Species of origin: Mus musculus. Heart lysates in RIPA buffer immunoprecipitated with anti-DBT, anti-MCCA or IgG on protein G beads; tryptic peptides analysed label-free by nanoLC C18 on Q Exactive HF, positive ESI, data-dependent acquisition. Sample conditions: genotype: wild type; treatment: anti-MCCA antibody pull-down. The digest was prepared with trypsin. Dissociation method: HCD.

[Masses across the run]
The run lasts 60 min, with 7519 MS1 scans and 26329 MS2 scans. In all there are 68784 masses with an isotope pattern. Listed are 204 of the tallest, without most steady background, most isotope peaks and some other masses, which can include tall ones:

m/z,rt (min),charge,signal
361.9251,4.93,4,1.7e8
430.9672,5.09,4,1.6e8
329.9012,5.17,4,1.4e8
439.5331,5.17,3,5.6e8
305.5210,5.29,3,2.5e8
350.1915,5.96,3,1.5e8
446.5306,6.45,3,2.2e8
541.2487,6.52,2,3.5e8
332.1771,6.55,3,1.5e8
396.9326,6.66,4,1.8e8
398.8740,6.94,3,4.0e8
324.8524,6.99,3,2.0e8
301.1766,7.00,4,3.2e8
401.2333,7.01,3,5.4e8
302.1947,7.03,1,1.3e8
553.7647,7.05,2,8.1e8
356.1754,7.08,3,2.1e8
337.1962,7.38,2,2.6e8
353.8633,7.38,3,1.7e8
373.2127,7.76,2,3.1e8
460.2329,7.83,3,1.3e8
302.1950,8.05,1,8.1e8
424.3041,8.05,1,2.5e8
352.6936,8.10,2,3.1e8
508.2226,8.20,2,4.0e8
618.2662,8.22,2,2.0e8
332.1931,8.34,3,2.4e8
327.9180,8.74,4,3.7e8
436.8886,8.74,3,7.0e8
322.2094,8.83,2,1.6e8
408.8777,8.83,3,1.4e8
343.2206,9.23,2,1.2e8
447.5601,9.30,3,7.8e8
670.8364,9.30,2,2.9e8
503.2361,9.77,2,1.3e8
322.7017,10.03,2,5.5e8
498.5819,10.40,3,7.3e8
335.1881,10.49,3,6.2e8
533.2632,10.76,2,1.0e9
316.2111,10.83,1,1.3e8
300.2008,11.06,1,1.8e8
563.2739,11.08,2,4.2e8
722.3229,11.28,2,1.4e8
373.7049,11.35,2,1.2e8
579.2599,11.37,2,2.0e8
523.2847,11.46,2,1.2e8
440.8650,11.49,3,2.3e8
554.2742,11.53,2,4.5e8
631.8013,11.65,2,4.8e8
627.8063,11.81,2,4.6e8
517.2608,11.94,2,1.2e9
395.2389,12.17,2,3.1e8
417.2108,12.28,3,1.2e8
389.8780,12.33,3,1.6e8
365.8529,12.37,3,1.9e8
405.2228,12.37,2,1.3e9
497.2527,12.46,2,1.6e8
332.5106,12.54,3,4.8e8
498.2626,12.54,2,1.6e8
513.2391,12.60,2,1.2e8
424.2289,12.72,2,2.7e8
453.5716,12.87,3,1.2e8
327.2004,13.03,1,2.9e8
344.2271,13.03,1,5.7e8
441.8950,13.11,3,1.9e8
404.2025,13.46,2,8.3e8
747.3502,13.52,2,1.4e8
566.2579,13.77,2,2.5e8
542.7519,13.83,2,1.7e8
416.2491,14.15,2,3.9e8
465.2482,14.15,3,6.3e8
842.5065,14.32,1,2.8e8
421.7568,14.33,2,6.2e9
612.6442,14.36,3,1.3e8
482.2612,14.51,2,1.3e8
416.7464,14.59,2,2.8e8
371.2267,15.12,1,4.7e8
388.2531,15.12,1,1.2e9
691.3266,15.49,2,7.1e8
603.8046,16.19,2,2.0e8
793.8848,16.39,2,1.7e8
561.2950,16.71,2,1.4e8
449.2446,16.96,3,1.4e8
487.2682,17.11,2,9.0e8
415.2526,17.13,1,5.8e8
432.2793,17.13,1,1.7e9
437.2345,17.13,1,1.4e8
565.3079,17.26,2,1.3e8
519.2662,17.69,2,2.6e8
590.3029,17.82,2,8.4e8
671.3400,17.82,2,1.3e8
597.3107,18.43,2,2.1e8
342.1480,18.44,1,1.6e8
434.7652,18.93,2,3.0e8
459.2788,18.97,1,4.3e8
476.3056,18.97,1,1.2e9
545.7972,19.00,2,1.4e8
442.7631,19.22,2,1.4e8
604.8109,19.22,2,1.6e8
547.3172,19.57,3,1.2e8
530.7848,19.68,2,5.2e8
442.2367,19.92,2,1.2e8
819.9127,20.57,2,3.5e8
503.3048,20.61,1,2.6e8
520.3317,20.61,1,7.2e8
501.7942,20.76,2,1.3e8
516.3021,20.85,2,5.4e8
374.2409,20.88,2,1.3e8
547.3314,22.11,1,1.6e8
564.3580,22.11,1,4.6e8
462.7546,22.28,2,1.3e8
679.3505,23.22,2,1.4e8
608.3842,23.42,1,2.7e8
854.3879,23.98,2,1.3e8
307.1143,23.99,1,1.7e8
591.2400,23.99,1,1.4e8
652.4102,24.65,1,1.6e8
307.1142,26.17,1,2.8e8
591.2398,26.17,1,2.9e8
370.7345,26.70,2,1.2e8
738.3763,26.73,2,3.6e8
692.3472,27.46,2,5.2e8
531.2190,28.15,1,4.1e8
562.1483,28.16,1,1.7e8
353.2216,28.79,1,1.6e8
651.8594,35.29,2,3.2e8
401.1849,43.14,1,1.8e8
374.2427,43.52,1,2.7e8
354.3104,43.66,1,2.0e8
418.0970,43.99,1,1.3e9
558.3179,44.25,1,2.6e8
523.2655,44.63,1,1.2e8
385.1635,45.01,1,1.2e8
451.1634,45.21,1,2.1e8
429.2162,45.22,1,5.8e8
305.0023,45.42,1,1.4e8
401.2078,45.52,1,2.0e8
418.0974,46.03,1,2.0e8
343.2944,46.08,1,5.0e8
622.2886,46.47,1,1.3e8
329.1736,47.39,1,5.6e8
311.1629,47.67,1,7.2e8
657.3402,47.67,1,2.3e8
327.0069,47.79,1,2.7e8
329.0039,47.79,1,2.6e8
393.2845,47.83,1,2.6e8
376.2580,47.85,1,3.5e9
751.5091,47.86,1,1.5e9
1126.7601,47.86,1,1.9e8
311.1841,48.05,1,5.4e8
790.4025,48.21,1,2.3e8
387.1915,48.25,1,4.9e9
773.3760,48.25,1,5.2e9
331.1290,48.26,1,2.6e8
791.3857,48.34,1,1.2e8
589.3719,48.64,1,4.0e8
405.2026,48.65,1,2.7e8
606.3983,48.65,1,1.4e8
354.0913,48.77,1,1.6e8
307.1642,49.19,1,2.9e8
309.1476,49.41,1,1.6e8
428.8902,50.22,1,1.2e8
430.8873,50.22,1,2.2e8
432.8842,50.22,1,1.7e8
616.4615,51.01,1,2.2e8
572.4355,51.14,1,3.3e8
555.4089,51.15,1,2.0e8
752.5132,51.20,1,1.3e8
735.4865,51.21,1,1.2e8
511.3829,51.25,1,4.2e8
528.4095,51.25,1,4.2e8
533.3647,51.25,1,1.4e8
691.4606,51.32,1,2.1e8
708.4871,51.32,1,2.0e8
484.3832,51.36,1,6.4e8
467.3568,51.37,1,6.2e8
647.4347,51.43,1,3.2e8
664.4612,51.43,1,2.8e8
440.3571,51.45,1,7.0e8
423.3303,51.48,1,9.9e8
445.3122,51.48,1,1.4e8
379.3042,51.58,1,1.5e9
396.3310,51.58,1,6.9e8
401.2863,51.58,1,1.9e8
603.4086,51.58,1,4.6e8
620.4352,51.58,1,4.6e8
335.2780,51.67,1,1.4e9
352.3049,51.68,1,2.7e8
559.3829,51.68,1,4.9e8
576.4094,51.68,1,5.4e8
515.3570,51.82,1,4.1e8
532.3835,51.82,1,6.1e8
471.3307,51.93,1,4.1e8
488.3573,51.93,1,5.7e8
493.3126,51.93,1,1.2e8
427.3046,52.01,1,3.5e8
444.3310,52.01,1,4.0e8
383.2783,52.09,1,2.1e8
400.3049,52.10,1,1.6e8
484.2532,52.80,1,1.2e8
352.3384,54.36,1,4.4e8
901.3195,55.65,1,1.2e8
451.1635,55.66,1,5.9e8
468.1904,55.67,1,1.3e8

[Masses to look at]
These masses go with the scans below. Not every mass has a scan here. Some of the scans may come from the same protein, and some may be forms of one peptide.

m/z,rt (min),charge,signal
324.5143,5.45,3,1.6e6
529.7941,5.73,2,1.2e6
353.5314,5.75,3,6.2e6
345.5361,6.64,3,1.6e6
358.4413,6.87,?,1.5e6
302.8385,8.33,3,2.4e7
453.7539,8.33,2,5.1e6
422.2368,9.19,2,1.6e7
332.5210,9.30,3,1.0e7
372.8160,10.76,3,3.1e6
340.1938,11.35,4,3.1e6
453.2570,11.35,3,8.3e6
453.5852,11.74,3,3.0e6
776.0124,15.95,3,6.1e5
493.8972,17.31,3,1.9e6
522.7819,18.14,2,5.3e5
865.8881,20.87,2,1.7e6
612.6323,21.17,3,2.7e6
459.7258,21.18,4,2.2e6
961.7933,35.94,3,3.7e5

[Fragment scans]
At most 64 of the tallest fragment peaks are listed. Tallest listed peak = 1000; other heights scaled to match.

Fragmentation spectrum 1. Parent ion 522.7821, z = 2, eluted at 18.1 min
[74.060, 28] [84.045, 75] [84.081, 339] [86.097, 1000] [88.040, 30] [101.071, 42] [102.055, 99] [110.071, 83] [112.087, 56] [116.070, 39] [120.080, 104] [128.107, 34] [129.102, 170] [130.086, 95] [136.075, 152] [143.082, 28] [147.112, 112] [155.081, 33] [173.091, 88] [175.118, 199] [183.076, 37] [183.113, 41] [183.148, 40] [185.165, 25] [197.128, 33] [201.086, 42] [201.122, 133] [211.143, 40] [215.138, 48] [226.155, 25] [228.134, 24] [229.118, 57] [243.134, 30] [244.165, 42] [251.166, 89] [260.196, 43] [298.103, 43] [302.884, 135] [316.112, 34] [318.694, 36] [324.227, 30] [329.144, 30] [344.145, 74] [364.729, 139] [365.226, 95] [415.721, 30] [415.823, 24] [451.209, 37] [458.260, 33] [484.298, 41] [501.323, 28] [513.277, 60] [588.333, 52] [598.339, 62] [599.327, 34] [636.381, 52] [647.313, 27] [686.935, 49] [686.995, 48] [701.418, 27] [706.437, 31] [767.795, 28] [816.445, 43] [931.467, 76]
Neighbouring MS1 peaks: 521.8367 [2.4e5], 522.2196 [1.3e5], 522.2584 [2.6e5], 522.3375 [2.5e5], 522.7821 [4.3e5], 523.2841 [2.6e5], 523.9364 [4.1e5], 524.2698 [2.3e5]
Fragment annotation:
  147.112 y1 +K
  260.196 y2 +I
  588.333 y5 +AQE
  701.418 y6 +L
  816.445 y7 +D
  931.467 y8 +D
  229.118 b2 +ID
  344.145 b3 +D
  129.102 y1-H2O
  130.086 y1-NH3
  201.122 a2
  329.144 int(AQE)
  84.045 imm. E-H2O
  84.081 imm. K-NH3
  86.097 imm. L/I
  88.040 imm. D
  101.071 imm. Q
  102.055 imm. E
Candidate sequences:
* IDDLAQEIK (prob. 0.99)

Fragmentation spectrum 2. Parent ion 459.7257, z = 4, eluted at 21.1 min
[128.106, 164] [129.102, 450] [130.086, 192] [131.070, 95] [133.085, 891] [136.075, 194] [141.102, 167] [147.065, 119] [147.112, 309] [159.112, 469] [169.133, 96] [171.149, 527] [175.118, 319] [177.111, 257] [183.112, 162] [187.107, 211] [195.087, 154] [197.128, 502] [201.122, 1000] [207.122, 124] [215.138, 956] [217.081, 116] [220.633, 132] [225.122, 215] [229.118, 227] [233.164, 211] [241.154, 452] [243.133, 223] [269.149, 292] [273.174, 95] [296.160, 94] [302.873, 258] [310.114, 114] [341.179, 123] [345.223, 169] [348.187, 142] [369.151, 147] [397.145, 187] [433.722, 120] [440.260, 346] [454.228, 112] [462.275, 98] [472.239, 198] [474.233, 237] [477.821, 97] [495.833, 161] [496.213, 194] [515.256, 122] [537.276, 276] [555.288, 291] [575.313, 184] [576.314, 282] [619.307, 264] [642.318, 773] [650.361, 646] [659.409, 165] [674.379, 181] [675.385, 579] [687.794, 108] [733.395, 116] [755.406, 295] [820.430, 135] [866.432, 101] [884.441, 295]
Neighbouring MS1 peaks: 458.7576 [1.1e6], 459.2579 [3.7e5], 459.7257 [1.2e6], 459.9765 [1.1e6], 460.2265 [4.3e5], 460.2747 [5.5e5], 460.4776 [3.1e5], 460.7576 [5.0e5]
Fragment annotation:
  147.112 y1 +K
  440.260 y4 +GHV
  220.633 y4++
  555.288 y5 +D
  642.318 y6 +S
  755.406 y7 +L
  884.441 y8 +E
  229.118 b2 +DL
  472.239 b4 +KD
  619.307 b5 +F
  129.102 y1-H2O
  130.086 y1-NH3
  537.276 y5-H2O
  866.432 y8-H2O
  433.722 y8-H2O++
  454.228 b4-H2O
  201.122 a2
  310.114 int(DGH)
  397.145 int(SDGH)
Candidate sequences:
* DLKDFM[+15.9949]SVELSDGHVK (prob. 0.99)

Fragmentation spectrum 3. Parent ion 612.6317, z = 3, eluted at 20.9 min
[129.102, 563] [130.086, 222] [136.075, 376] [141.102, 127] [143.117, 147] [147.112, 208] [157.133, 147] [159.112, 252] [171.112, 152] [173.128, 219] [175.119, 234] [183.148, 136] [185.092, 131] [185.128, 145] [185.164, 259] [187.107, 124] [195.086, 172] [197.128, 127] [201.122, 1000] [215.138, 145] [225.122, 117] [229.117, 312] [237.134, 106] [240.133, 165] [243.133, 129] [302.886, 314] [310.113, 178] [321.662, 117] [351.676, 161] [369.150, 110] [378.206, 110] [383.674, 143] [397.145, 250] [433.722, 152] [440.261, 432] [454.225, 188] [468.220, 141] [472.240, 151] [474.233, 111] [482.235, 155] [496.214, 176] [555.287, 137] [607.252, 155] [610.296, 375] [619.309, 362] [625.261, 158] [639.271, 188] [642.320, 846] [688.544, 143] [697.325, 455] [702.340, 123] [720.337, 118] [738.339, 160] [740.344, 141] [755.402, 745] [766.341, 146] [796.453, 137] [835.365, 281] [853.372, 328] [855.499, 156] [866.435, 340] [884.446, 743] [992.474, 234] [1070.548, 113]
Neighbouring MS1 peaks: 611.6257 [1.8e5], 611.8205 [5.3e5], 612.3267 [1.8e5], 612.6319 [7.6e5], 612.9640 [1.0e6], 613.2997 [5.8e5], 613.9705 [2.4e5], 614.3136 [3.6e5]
Same neutral mass as scan 2, at another charge and at about the same time. Shared peaks include that scan's b4, b5, y1, y4, y5, y6, y7 and y8.
Fragment annotation:
  147.112 y1 +K
  440.261 y4 +GHV
  555.287 y5 +D
  642.320 y6 +S
  321.662 y6++
  755.402 y7 +L
  378.206 y7++
  884.446 y8 +E
  1070.548 y10 +SV
  740.344 y13++ +DFM[+15.9949]
  229.117 b2 +DL
  472.240 b4 +KD
  619.309 b5 +F
  766.341 b6 +M[+15.9949]
  383.674 b6++
  853.372 b7 +S
  129.102 y1-H2O
  130.086 y1-NH3
  866.435 y8-H2O
  433.722 y8-H2O++
  454.225 b4-H2O
  702.340 b6-CH4SO
  835.365 b7-H2O
  201.122 a2
  159.112 int(SV-CO)
  187.107 int(SV)
  195.086 int(GH)
  215.138 int(EL-CO)
  225.122 int(EL-H2O)
  237.134 int(HV)
  243.133 int(EL)
  310.113 int(DGH)
  397.145 int(SDGH)
Candidate sequences:
* DLKDFM[+15.9949]SVELSDGHVK (prob. 0.99)

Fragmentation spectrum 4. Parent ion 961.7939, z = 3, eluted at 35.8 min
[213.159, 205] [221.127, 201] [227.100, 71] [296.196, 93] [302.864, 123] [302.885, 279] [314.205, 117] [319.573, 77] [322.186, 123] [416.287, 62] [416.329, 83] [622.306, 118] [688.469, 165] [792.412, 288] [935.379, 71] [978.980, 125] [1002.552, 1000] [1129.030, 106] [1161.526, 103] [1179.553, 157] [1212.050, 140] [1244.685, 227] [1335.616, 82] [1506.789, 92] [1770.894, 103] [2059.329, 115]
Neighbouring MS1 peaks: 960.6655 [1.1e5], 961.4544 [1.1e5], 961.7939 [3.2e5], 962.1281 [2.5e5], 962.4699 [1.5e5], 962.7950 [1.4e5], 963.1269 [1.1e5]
Fragment annotation:
  322.186 y2 +FR
  622.306 y4 +WN
  792.412 y6 +GL
  1002.552 y8 +PI
  1244.685 y10 +NK
  1506.789 y12 +FD
  1770.894 y14 +TY
  978.980 y16++ +GE
  1335.616 y22++
  213.159 b2 +VI
  314.205 b3 +T
  296.196 b3-H2O
Candidate sequences:
* VITFTGC[+57.0215]M[+15.9949]GETYFDNKPIGLWNFR isolated at M+1 (prob. 0.90)

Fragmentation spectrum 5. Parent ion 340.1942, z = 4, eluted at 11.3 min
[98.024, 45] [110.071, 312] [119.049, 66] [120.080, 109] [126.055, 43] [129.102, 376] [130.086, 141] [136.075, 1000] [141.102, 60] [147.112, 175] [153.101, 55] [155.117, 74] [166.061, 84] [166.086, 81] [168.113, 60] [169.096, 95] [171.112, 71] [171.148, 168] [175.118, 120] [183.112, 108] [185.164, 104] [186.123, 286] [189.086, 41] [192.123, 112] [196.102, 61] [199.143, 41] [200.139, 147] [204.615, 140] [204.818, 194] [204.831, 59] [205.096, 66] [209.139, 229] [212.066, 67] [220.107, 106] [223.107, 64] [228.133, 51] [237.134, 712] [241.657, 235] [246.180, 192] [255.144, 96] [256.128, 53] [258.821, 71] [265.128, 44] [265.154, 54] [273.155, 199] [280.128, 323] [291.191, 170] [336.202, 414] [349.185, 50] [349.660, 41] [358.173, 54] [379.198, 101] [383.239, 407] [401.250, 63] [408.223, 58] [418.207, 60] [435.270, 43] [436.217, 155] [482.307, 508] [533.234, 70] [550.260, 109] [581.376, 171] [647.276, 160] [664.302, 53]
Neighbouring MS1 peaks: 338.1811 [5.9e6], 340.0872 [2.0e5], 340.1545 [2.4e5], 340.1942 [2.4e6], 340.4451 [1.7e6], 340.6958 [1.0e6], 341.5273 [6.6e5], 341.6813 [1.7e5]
Fragment annotation:
  147.112 y1 +K
  246.180 y2 +V
  383.239 y3 +H
  192.123 y3++
  482.307 y4 +V
  241.657 y4++
  581.376 y5 +V
  291.191 y5++
  186.123 b2 +KG
  273.155 b3 +S
  436.217 b4 +Y
  550.260 b5 +N
  664.302 b6 +N
  129.102 y1-H2O
  130.086 y1-NH3
  168.113 b2-H2O
  169.096 b2-NH3
  255.144 b3-H2O
  256.128 b3-NH3
  418.207 b4-H2O
  533.234 b5-NH3
  647.276 b6-NH3
  408.223 a4
  171.148 int(VV-CO)
  199.143 int(VV)
  200.139 int(NI-CO)
  209.139 int(VH-CO)
  228.133 int(NI)
  237.134 int(VH)
  336.202 int(VVH)
  435.270 int(VVHV)
  110.071 imm. H
  136.075 imm. Y
Candidate sequences:
* KGSYNNIVVHVK (prob. 0.99)

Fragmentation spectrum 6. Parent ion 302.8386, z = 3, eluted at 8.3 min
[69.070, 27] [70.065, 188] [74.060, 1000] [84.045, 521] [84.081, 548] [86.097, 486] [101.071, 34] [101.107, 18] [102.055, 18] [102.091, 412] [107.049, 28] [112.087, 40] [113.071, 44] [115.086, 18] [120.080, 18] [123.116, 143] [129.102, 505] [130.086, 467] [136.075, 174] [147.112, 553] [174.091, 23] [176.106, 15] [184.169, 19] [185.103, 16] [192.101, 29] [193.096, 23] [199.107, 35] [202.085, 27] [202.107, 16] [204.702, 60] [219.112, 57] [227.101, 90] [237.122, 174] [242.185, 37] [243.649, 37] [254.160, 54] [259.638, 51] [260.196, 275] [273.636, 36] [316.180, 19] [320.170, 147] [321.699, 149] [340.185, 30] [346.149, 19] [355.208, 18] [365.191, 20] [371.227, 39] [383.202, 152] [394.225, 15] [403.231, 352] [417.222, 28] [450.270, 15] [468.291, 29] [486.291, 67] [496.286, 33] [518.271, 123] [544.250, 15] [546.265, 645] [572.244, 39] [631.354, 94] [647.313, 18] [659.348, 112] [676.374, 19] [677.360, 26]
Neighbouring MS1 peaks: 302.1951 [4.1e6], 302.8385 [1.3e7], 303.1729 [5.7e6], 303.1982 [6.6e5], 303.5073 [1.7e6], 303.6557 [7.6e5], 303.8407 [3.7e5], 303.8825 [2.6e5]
Fragment annotation:
  147.112 y1 +K
  74.060 y1++
  260.196 y2 +I
  486.291 y4 +PE
  243.649 y4++
  321.699 y5++ +R
  403.231 y6++ +Y
  518.271 b4
  259.638 b4++
  647.313 b5 +E
  129.102 y1-H2O
  130.086 y1-NH3
  242.185 y2-H2O
  371.227 y3-H2O
  394.225 y6-H2O++
  202.107 b3-H2O++
  237.122 a2
  199.107 int(PE-CO)
  227.101 int(PE)
  254.160 int(RP)
  320.170 int(YR)
  340.185 int(PEI)
  365.191 int(RPE-H2O)
  383.202 int(RPE)
  417.222 int(YRP)
  496.286 int(RPEI)
  546.265 int(YRPE)
  70.065 imm. P
  84.045 imm. E-H2O
  84.081 imm. K-NH3
  86.097 imm. L/I
  101.107 imm. K
  102.055 imm. E
  112.087 imm. R-NH3
  136.075 imm. Y
Candidate sequences:
* TYRPEIK (prob. 0.99)

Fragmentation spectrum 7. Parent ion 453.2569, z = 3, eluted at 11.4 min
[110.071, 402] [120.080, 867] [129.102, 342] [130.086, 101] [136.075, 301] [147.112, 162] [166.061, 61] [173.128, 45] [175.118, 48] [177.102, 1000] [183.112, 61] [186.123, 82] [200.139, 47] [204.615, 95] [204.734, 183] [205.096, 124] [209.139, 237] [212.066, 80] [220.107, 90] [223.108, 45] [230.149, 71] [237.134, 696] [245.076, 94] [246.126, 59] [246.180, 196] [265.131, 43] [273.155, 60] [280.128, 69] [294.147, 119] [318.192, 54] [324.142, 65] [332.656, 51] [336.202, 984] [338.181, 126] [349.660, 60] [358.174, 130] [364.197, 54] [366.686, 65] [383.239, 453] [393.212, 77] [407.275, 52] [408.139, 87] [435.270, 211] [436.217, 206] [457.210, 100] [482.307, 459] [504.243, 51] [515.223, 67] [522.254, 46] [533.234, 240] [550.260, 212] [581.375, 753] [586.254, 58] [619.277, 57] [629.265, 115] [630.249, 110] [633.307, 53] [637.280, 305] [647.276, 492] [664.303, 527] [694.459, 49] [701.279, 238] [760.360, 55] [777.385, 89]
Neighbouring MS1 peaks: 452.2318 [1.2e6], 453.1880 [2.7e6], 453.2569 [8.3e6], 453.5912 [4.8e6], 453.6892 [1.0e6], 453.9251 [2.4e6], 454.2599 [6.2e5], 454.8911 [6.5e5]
Same neutral mass as scan 5, at another charge and at about the same time. Shared peaks include that scan's b4, b5, b6, y1, y2, y3, y4 and y5.
Fragment annotation:
  147.112 y1 +K
  246.180 y2 +V
  383.239 y3 +H
  482.307 y4 +V
  581.375 y5 +V
  694.459 y6 +I
  186.123 b2 +KG
  273.155 b3 +S
  436.217 b4 +Y
  550.260 b5 +N
  664.303 b6 +N
  332.656 b6++
  777.385 b7 +I
  129.102 y1-H2O
  130.086 y1-NH3
  533.234 b5-NH3
  647.276 b6-NH3
  324.142 b6-NH3++
  760.360 b7-NH3
  336.202 int(VVH)
  435.270 int(VVHV)
  110.071 imm. H
  136.075 imm. Y
Candidate sequences:
* KGSYNNIVVHVK (prob. 0.99)

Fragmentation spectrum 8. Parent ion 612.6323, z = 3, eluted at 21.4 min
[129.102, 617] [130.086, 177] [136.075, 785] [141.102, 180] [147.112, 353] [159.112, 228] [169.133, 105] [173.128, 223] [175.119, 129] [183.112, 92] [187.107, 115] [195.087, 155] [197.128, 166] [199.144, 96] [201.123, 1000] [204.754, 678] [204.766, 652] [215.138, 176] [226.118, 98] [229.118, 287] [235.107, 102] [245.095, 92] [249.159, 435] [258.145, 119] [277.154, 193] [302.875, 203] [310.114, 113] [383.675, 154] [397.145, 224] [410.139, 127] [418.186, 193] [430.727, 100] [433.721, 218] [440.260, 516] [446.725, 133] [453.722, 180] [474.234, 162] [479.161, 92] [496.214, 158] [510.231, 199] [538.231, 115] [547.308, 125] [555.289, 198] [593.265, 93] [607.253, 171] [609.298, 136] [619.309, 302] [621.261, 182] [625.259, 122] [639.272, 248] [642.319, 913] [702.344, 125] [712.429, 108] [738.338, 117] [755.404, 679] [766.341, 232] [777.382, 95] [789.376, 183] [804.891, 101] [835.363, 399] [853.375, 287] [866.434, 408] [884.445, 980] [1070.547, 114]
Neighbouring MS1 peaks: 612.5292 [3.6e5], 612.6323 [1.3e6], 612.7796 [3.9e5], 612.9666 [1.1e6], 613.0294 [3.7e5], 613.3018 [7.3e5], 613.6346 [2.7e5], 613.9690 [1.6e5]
Same neutral mass as scan 2, at another charge and at about the same time. Recurring here: that scan's b2, b5, y1, y4, y5, y6, y7 and y8.
Fragment annotation:
  147.112 y1 +K
  440.260 y4 +GHV
  555.289 y5 +D
  642.319 y6 +S
  755.404 y7 +L
  884.445 y8 +E
  1070.547 y10 +SV
  609.298 y11++ +M[+15.9949]
  229.118 b2 +DL
  619.309 b5 +KDF
  766.341 b6 +M[+15.9949]
  383.675 b6++
  853.375 b7 +S
  129.102 y1-H2O
  130.086 y1-NH3
  866.434 y8-H2O
  433.721 y8-H2O++
  702.344 b6-CH4SO
  789.376 b7-CH4SO
  835.363 b7-H2O
  418.186 b7-H2O++
  201.123 a2
  159.112 int(SV-CO)
  187.107 int(SV)
  195.087 int(GH)
  310.114 int(DGH)
  397.145 int(SDGH)
  410.139 int(DFM[+15.9949])
  538.231 int(KDFM[+15.9949])
Candidate sequences:
* DLKDFM[+15.9949]SVELSDGHVK (prob. 0.99)

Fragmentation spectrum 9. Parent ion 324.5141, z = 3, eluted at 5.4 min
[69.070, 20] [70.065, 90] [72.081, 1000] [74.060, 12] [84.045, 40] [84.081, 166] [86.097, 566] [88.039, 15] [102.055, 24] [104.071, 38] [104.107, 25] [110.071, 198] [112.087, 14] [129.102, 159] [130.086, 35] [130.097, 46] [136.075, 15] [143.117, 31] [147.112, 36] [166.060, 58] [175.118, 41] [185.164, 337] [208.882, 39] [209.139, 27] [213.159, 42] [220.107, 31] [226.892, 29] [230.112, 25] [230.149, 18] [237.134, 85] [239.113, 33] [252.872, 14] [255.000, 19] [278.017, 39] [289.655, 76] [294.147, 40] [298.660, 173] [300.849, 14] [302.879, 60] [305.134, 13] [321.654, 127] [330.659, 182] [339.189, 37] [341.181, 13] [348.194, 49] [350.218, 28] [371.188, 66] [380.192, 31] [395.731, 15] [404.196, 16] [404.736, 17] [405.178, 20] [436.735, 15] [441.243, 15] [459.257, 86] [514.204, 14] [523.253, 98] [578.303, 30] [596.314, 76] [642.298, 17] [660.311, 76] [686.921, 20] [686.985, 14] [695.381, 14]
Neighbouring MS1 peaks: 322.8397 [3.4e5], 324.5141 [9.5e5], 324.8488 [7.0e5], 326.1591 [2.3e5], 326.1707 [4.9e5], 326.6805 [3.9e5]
Fragment annotation:
  147.112 y1 +K
  74.060 y1++
  294.147 y2 +M[+15.9949]
  523.253 y4 +TQ
  660.311 y5 +H
  330.659 y5++
  380.192 y6++ +V
  436.735 y7++ +I
  213.159 b2 +VI
  129.102 y1-H2O
  130.086 y1-NH3
  230.149 y2-CH4SO
  404.196 y3-H2O
  405.178 y3-NH3
  459.257 y4-CH4SO
  596.314 y5-CH4SO
  642.298 y5-H2O
  298.660 y5-CH4SO++
  321.654 y5-H2O++
  695.381 y6-CH4SO
  348.194 y6-CH4SO++
  371.188 y6-H2O++
  404.736 y7-CH4SO++
  185.164 a2
  209.139 int(VH-CO)
  230.112 int(TQ)
  237.134 int(VH)
  239.113 int(HT)
  350.218 int(IVH)
  514.204 int(HTQM[+15.9949])
  72.081 imm. V
  84.045 imm. Q-NH3
  84.081 imm. K-NH3
  86.097 imm. L/I
  110.071 imm. H
Candidate sequences:
* VIVHTQM[+15.9949]K (prob. 0.90)

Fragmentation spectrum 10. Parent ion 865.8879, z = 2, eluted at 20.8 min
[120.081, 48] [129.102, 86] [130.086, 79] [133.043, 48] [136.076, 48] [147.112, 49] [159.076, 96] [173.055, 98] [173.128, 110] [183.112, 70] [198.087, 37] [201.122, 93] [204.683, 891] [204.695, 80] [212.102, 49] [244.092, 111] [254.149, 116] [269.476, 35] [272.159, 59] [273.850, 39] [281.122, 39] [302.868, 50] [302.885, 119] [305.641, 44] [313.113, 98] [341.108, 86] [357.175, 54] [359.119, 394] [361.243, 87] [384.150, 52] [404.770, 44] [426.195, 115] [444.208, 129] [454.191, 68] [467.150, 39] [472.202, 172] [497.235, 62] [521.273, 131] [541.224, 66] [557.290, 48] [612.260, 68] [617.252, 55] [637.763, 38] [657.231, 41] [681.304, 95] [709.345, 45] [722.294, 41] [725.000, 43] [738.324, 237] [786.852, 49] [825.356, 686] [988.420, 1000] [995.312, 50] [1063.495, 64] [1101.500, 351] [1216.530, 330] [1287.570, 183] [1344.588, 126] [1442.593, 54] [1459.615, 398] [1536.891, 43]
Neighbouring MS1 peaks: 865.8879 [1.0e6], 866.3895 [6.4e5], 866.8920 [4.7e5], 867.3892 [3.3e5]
Fragment annotation:
  147.112 y1 +K
  361.243 y3 +TL
  521.273 y4 +C[+57.0215]
  681.304 y5 +C[+57.0215]
  738.324 y6 +G
  825.356 y7 +S
  988.420 y8 +Y
  1101.500 y9 +I
  1216.530 y10 +D
  1287.570 y11 +A
  1344.588 y12 +G
  1459.615 y13 +N[+0.9840]
  786.852 y14++ +L
  159.076 b2 +AS
  272.159 b3 +L
  444.208 b5 +N[+0.9840]G
  129.102 y1-H2O
  130.086 y1-NH3
  1442.593 y13-NH3
  254.149 b3-H2O
  426.195 b5-H2O
  497.235 b6-H2O
  612.260 b7-H2O
  173.055 int(N[+0.9840]G)
  173.128 int(SL-CO)
  183.112 int(SL-H2O)
  201.122 int(SL)
  244.092 int(N[+0.9840]GA)
  357.175 int(LN[+0.9840]GA)
  359.119 int(N[+0.9840]GAD)
  133.043 imm. C(cam)
  136.076 imm. Y
Candidate sequences:
* ASLN[+0.9840]GADIYSGC[+57.0215]C[+57.0215]TLK (prob. 0.99)

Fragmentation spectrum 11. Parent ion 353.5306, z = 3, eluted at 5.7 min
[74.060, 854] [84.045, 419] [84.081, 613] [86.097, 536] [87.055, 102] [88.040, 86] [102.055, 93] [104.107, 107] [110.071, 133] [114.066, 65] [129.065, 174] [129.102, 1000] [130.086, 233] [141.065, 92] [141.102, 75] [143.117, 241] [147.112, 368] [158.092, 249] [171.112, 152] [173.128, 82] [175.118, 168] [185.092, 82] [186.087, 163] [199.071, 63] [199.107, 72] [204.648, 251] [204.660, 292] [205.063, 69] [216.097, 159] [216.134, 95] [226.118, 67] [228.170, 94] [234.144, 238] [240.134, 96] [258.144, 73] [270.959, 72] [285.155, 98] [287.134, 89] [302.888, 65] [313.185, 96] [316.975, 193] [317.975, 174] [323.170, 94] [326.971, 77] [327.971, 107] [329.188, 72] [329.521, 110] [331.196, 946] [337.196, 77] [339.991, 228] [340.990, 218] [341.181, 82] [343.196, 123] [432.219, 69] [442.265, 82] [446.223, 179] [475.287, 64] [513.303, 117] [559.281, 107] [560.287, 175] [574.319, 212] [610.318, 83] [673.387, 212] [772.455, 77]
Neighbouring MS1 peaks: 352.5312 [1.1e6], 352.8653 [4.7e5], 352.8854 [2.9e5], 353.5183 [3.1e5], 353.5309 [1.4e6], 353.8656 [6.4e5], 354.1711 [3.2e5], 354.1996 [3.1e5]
Fragment annotation:
  147.112 y1 +K
  74.060 y1++
  234.144 y2 +S
  331.196 y3 +P
  446.223 y4 +D
  574.319 y5 +K
  673.387 y6 +V
  337.196 y6++
  772.455 y7 +V
  216.097 b2 +TN
  287.134 b3 +A
  129.102 y1-H2O
  130.086 y1-NH3
  216.134 y2-H2O
  313.185 y3-H2O
  199.071 b2-NH3
  285.155 int(NAV)
  341.181 int(KDP)
  343.196 int(VKD)
  442.265 int(VVKD)
  84.081 imm. K-NH3
  87.055 imm. N
  88.040 imm. D
Candidate sequences:
* TNAVVKDPSK (prob. 0.99)

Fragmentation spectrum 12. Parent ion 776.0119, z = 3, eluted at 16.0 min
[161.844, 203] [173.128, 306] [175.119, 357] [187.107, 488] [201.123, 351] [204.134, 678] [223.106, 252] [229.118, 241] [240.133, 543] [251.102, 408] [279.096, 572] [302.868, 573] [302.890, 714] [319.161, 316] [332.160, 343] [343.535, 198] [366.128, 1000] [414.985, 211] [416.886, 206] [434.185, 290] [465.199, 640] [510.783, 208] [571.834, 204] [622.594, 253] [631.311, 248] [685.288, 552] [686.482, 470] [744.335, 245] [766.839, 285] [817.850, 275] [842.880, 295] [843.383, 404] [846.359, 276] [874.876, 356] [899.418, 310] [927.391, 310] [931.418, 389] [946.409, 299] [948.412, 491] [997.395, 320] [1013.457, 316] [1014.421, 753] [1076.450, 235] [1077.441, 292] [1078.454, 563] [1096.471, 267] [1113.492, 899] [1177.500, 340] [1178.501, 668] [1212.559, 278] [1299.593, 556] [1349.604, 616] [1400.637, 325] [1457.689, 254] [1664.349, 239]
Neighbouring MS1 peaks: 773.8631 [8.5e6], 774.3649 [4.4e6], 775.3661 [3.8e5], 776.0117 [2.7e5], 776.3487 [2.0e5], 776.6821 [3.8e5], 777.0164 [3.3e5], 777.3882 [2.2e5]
Fragment annotation:
  204.134 y2 +GK
  319.161 y3 +D
  434.185 y4 +N[+0.9840]
  685.288 y6 +NH
  927.391 y8 +NQ
  1014.421 y9 +S
  1113.492 y10 +V
  1212.559 y11 +V
  1299.593 y12 +S
  1400.637 y13 +T
  846.359 y16++ +SGM[+15.9949]
  874.876 y17++ +G
  931.418 y18++ +L
  187.107 b2 +VS
  465.199 b4 +YD
  997.395 y9-NH3
  842.880 y17-CH4SO++
  899.418 y18-CH4SO++
  332.160 b3-H2O
  366.128 int(SYD)
  843.383 y17-CH4SO++ iso1
Candidate sequences:
* VSYDLGSGM[+15.9949]TSVVSNQNHN[+0.9840]DGK (prob. 0.90)
* VSYDLGSGM[+15.9949]TSVVSNQN[+0.9840]HNDGK (prob. 0.05)
Localization is not certain.

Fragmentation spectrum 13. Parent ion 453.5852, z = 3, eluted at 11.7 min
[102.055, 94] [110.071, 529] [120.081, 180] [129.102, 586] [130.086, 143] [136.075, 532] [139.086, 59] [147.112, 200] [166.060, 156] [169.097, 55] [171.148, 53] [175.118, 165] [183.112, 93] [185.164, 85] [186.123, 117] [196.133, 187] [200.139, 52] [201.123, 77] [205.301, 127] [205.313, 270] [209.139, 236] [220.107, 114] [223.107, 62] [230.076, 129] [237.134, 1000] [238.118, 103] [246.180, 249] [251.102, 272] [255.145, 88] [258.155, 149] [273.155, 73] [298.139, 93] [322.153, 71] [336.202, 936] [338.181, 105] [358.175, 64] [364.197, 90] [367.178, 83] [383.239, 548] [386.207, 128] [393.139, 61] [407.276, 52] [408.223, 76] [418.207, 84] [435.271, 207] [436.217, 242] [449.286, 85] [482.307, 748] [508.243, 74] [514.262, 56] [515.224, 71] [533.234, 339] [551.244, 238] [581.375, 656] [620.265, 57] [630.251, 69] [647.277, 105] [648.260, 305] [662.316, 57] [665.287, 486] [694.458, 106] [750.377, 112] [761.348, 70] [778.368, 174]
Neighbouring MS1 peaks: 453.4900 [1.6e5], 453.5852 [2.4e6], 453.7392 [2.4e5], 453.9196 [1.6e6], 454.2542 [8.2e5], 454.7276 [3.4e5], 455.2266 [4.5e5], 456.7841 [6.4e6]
Relative to scan 7, the neutral mass is about 0.98 Da heavier. The peaks in common include scan 7's b3, b4, y1, y2, y3, y4, y5 and y6. Shifted by that mass: that scan's b5 to 551.244, b6 to 665.287, b7 to 778.368.
Fragment annotation:
  147.112 y1 +K
  246.180 y2 +V
  383.239 y3 +H
  482.307 y4 +V
  581.375 y5 +V
  694.458 y6 +I
  186.123 b2 +KG
  273.155 b3 +S
  436.217 b4 +Y
  551.244 b5 +N[+0.9840]
  665.287 b6 +N
  778.368 b7 +I
  129.102 y1-H2O
  130.086 y1-NH3
  169.097 b2-NH3
  255.145 b3-H2O
  418.207 b4-H2O
  533.234 b5-H2O
  647.277 b6-H2O
  648.260 b6-NH3
  761.348 b7-NH3
  408.223 a4
  750.377 a7
  209.139 int(VH-CO)
  223.107 int(SY-CO)
  230.076 int(N[+0.9840]N)
  237.134 int(VH)
  251.102 int(SY)
  336.202 int(VVH)
  393.139 int(YN[+0.9840]N)
  435.271 int(VVHV)
  449.286 int(IVVH)
  110.071 imm. H
  136.075 imm. Y
Candidate sequences:
* KGSYN[+0.9840]NIVVHVK (prob. 0.85)
* KGSYNN[+0.9840]IVVHVK (prob. 0.15)
Localization is not certain.

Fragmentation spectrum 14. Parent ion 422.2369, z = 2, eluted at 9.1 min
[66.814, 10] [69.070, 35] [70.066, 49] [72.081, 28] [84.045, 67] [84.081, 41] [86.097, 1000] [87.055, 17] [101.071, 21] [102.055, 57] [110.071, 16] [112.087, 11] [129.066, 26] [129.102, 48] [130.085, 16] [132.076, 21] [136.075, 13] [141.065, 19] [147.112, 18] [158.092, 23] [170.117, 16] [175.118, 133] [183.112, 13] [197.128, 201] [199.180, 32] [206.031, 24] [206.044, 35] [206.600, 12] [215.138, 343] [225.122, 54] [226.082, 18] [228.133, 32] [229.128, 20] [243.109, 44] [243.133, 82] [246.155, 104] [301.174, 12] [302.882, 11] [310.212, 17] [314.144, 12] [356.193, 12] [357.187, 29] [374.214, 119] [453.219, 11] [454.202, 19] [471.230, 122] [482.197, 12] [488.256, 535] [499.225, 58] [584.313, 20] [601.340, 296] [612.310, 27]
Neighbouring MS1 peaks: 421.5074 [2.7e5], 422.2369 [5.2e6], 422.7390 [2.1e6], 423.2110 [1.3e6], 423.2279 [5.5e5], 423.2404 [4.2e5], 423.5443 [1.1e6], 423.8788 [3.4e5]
Fragment annotation:
  175.118 y1 +R
  246.155 y2 +A
  374.214 y3 +Q
  488.256 y4 +N
  601.340 y5 +I
  301.174 y5++
  243.133 b2 +EL
  158.092 y1-NH3
  229.128 y2-NH3
  357.187 y3-NH3
  471.230 y4-NH3
  584.313 y5-NH3
  225.122 b2-H2O
  102.055 a1
  215.138 a2
  228.133 int(IN)
  243.109 int(NQ)
  314.144 int(NQA)
  356.193 int(INQ)
  84.045 imm. E-H2O
  86.097 imm. L/I
  87.055 imm. N
  101.071 imm. Q
  112.087 imm. R-NH3
Candidate sequences:
* ELINQAR (prob. 0.99)

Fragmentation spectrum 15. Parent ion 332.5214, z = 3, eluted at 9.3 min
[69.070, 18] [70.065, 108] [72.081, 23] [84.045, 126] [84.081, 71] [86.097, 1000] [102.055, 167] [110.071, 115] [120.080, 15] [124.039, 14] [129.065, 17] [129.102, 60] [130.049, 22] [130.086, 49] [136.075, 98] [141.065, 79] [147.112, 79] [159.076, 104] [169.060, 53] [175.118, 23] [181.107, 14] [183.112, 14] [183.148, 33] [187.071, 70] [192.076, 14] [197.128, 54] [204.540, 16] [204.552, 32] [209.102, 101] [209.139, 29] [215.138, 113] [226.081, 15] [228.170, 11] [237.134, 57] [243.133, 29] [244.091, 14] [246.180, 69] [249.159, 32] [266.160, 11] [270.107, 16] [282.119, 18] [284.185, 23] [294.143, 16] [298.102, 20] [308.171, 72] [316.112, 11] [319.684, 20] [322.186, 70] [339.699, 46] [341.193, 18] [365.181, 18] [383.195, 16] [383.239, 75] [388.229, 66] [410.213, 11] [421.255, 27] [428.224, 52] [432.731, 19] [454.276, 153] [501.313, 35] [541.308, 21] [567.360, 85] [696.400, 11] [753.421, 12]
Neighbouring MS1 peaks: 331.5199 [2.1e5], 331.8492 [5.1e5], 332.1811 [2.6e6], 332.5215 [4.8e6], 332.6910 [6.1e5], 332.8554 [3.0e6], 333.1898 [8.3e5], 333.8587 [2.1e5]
Fragment annotation:
  147.112 y1 +K
  454.276 y4 +HIG
  753.421 y7 +LEG
  243.133 b2 +LE
  129.102 y1-H2O
  130.086 y1-NH3
  432.731 y8-H2O++
  215.138 a2
  159.076 int(EG-CO)
  169.060 int(EG-H2O)
  187.071 int(EG)
  308.171 int(GHI)
  84.045 imm. E-H2O
  84.081 imm. K-NH3
  86.097 imm. L/I
  102.055 imm. E
  110.071 imm. H
Candidate sequences:
* LELEGHIGK (prob. 0.75)

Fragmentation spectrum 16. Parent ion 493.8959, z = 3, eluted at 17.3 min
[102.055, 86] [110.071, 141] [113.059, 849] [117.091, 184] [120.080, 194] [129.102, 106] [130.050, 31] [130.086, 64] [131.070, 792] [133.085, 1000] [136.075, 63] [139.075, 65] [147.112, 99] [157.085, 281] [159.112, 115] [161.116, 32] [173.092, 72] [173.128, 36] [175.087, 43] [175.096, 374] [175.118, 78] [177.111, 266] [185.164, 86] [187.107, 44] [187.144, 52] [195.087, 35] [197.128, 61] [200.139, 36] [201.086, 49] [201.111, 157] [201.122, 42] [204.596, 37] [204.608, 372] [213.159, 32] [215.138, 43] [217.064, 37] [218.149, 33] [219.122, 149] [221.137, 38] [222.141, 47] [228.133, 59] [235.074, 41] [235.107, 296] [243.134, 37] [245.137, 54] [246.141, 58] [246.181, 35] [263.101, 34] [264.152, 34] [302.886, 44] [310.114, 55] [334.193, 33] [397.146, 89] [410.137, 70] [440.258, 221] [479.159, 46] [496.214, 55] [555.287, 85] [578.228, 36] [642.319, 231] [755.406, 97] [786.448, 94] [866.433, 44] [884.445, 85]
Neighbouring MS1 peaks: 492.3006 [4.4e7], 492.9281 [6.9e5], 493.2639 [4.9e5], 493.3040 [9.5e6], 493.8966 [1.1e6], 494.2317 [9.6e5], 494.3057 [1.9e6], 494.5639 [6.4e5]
Against scan 3, the neutral mass is about 356.21 Da lighter. Shared peaks include scan 3's y1, y4, y5, y6, y7 and y8. Moved by the same mass: that scan's b5 to 263.101 (b2 here), b6 to 410.137 (b3 here).
Fragment annotation:
  147.112 y1 +K
  246.181 y2 +V
  440.258 y4 +GH
  555.287 y5 +D
  642.319 y6 +S
  755.406 y7 +L
  884.445 y8 +E
  263.101 b2 +DF
  410.137 b3 +M[+15.9949]
  129.102 y1-H2O
  130.086 y1-NH3
  866.433 y8-H2O
  479.159 b4-H2O
  578.228 b5-H2O
  235.107 a2
  310.114 int(DGH)
  397.146 int(SDGH)
  102.055 imm. E
  110.071 imm. H
  120.080 imm. F
Candidate sequences:
* DFM[+15.9949]SVELSDGHVK (prob. 0.99)

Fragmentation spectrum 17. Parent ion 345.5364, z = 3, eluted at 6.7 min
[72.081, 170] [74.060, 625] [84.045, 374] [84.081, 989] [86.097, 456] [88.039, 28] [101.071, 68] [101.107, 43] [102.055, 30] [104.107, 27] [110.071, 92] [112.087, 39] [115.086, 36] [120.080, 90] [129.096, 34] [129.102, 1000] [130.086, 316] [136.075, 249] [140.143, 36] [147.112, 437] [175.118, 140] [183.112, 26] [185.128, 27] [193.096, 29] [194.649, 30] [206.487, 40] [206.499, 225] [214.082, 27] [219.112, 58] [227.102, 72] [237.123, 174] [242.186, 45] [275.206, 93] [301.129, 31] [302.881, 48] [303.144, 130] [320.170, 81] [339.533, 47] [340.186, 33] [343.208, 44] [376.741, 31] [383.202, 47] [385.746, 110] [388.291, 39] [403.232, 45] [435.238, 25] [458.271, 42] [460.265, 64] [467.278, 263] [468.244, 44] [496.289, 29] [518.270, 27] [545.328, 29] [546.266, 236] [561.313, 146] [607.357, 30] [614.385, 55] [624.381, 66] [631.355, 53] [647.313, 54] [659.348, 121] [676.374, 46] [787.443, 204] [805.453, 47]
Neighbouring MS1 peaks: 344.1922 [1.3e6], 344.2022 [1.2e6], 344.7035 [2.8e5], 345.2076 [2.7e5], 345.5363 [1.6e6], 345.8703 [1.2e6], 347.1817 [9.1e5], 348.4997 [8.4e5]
Against scan 6, the neutral mass is about 128.09 Da heavier. Recurring here: that scan's b4, b5, y1 and y1++. Shifted by that mass, divided by the ion's charge: scan 6's y2 to 388.291 (y3 here), y4 to 614.385 (y5 here), y5++ to 385.746 (y6++ here), y6++ to 467.278 (y7++ here).
Fragment annotation:
  147.112 y1 +K
  74.060 y1++
  275.206 y2 +K
  388.291 y3 +I
  194.649 y3++
  614.385 y5 +PE
  385.746 y6++ +R
  467.278 y7++ +Y
  518.270 b4
  647.313 b5 +E
  129.102 y1-H2O
  130.086 y1-NH3
  376.741 y6-H2O++
  458.271 y7-H2O++
  237.123 a2
  339.533 parent-H2O+++
  340.186 int(PEI)
  383.202 int(RPE)
  496.289 int(RPEI)
  546.266 int(YRPE)
  84.045 imm. E-H2O
  84.081 imm. K-NH3
  86.097 imm. L/I
  101.107 imm. K
  102.055 imm. E
  112.087 imm. R-NH3
  136.075 imm. Y
Candidate sequences:
* TYRPEIKK (prob. 0.99)

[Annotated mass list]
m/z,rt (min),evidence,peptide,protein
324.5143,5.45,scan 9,VIVHTQM[+15.9949]K,Rpl3l
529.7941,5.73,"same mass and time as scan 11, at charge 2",TNAVVKDPSK,Lama2
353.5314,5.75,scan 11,TNAVVKDPSK,Lama2
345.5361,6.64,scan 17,TYRPEIKK,Lama2
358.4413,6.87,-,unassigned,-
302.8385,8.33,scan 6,TYRPEIK,Lama2
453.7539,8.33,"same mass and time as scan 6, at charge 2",TYRPEIK,Lama2
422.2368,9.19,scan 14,ELINQAR,Lama2
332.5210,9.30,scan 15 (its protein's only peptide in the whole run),LELEGHIGK (uncertain),"Apol8, if the peptide is right (rests on one peptide)"
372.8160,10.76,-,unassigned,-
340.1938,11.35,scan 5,KGSYNNIVVHVK,Lama2
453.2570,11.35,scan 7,KGSYNNIVVHVK,Lama2
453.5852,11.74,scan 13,KGSYN[+0.9840]NIVVHVK (site uncertain),Lama2
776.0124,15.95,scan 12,VSYDLGSGM[+15.9949]TSVVSNQNHN[+0.9840]DGK (site uncertain),Lama2
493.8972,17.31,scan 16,DFM[+15.9949]SVELSDGHVK,Lama2
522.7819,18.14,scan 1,IDDLAQEIK,Lama2
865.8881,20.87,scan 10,ASLN[+0.9840]GADIYSGC[+57.0215]C[+57.0215]TLK,Hnrnpl
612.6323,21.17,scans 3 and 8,DLKDFM[+15.9949]SVELSDGHVK,Lama2
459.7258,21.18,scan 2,DLKDFM[+15.9949]SVELSDGHVK,Lama2
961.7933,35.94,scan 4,VITFTGC[+57.0215]M[+15.9949]GETYFDNKPIGLWNFR isolated at M+1,Lama2

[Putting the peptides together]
- Scans 1, 2, 3, 4, 5, 6, 7, 8, 11, 12, 13, 14, 16 and 17: 10 peptides of Laminin subunit alpha-2 (Lama2, Q60675). These scans cover residues 1870-1878, 2075-2084, 2128-2134, 2153-2171, 2292-2315 and 2380-2417 of its 3118 residues.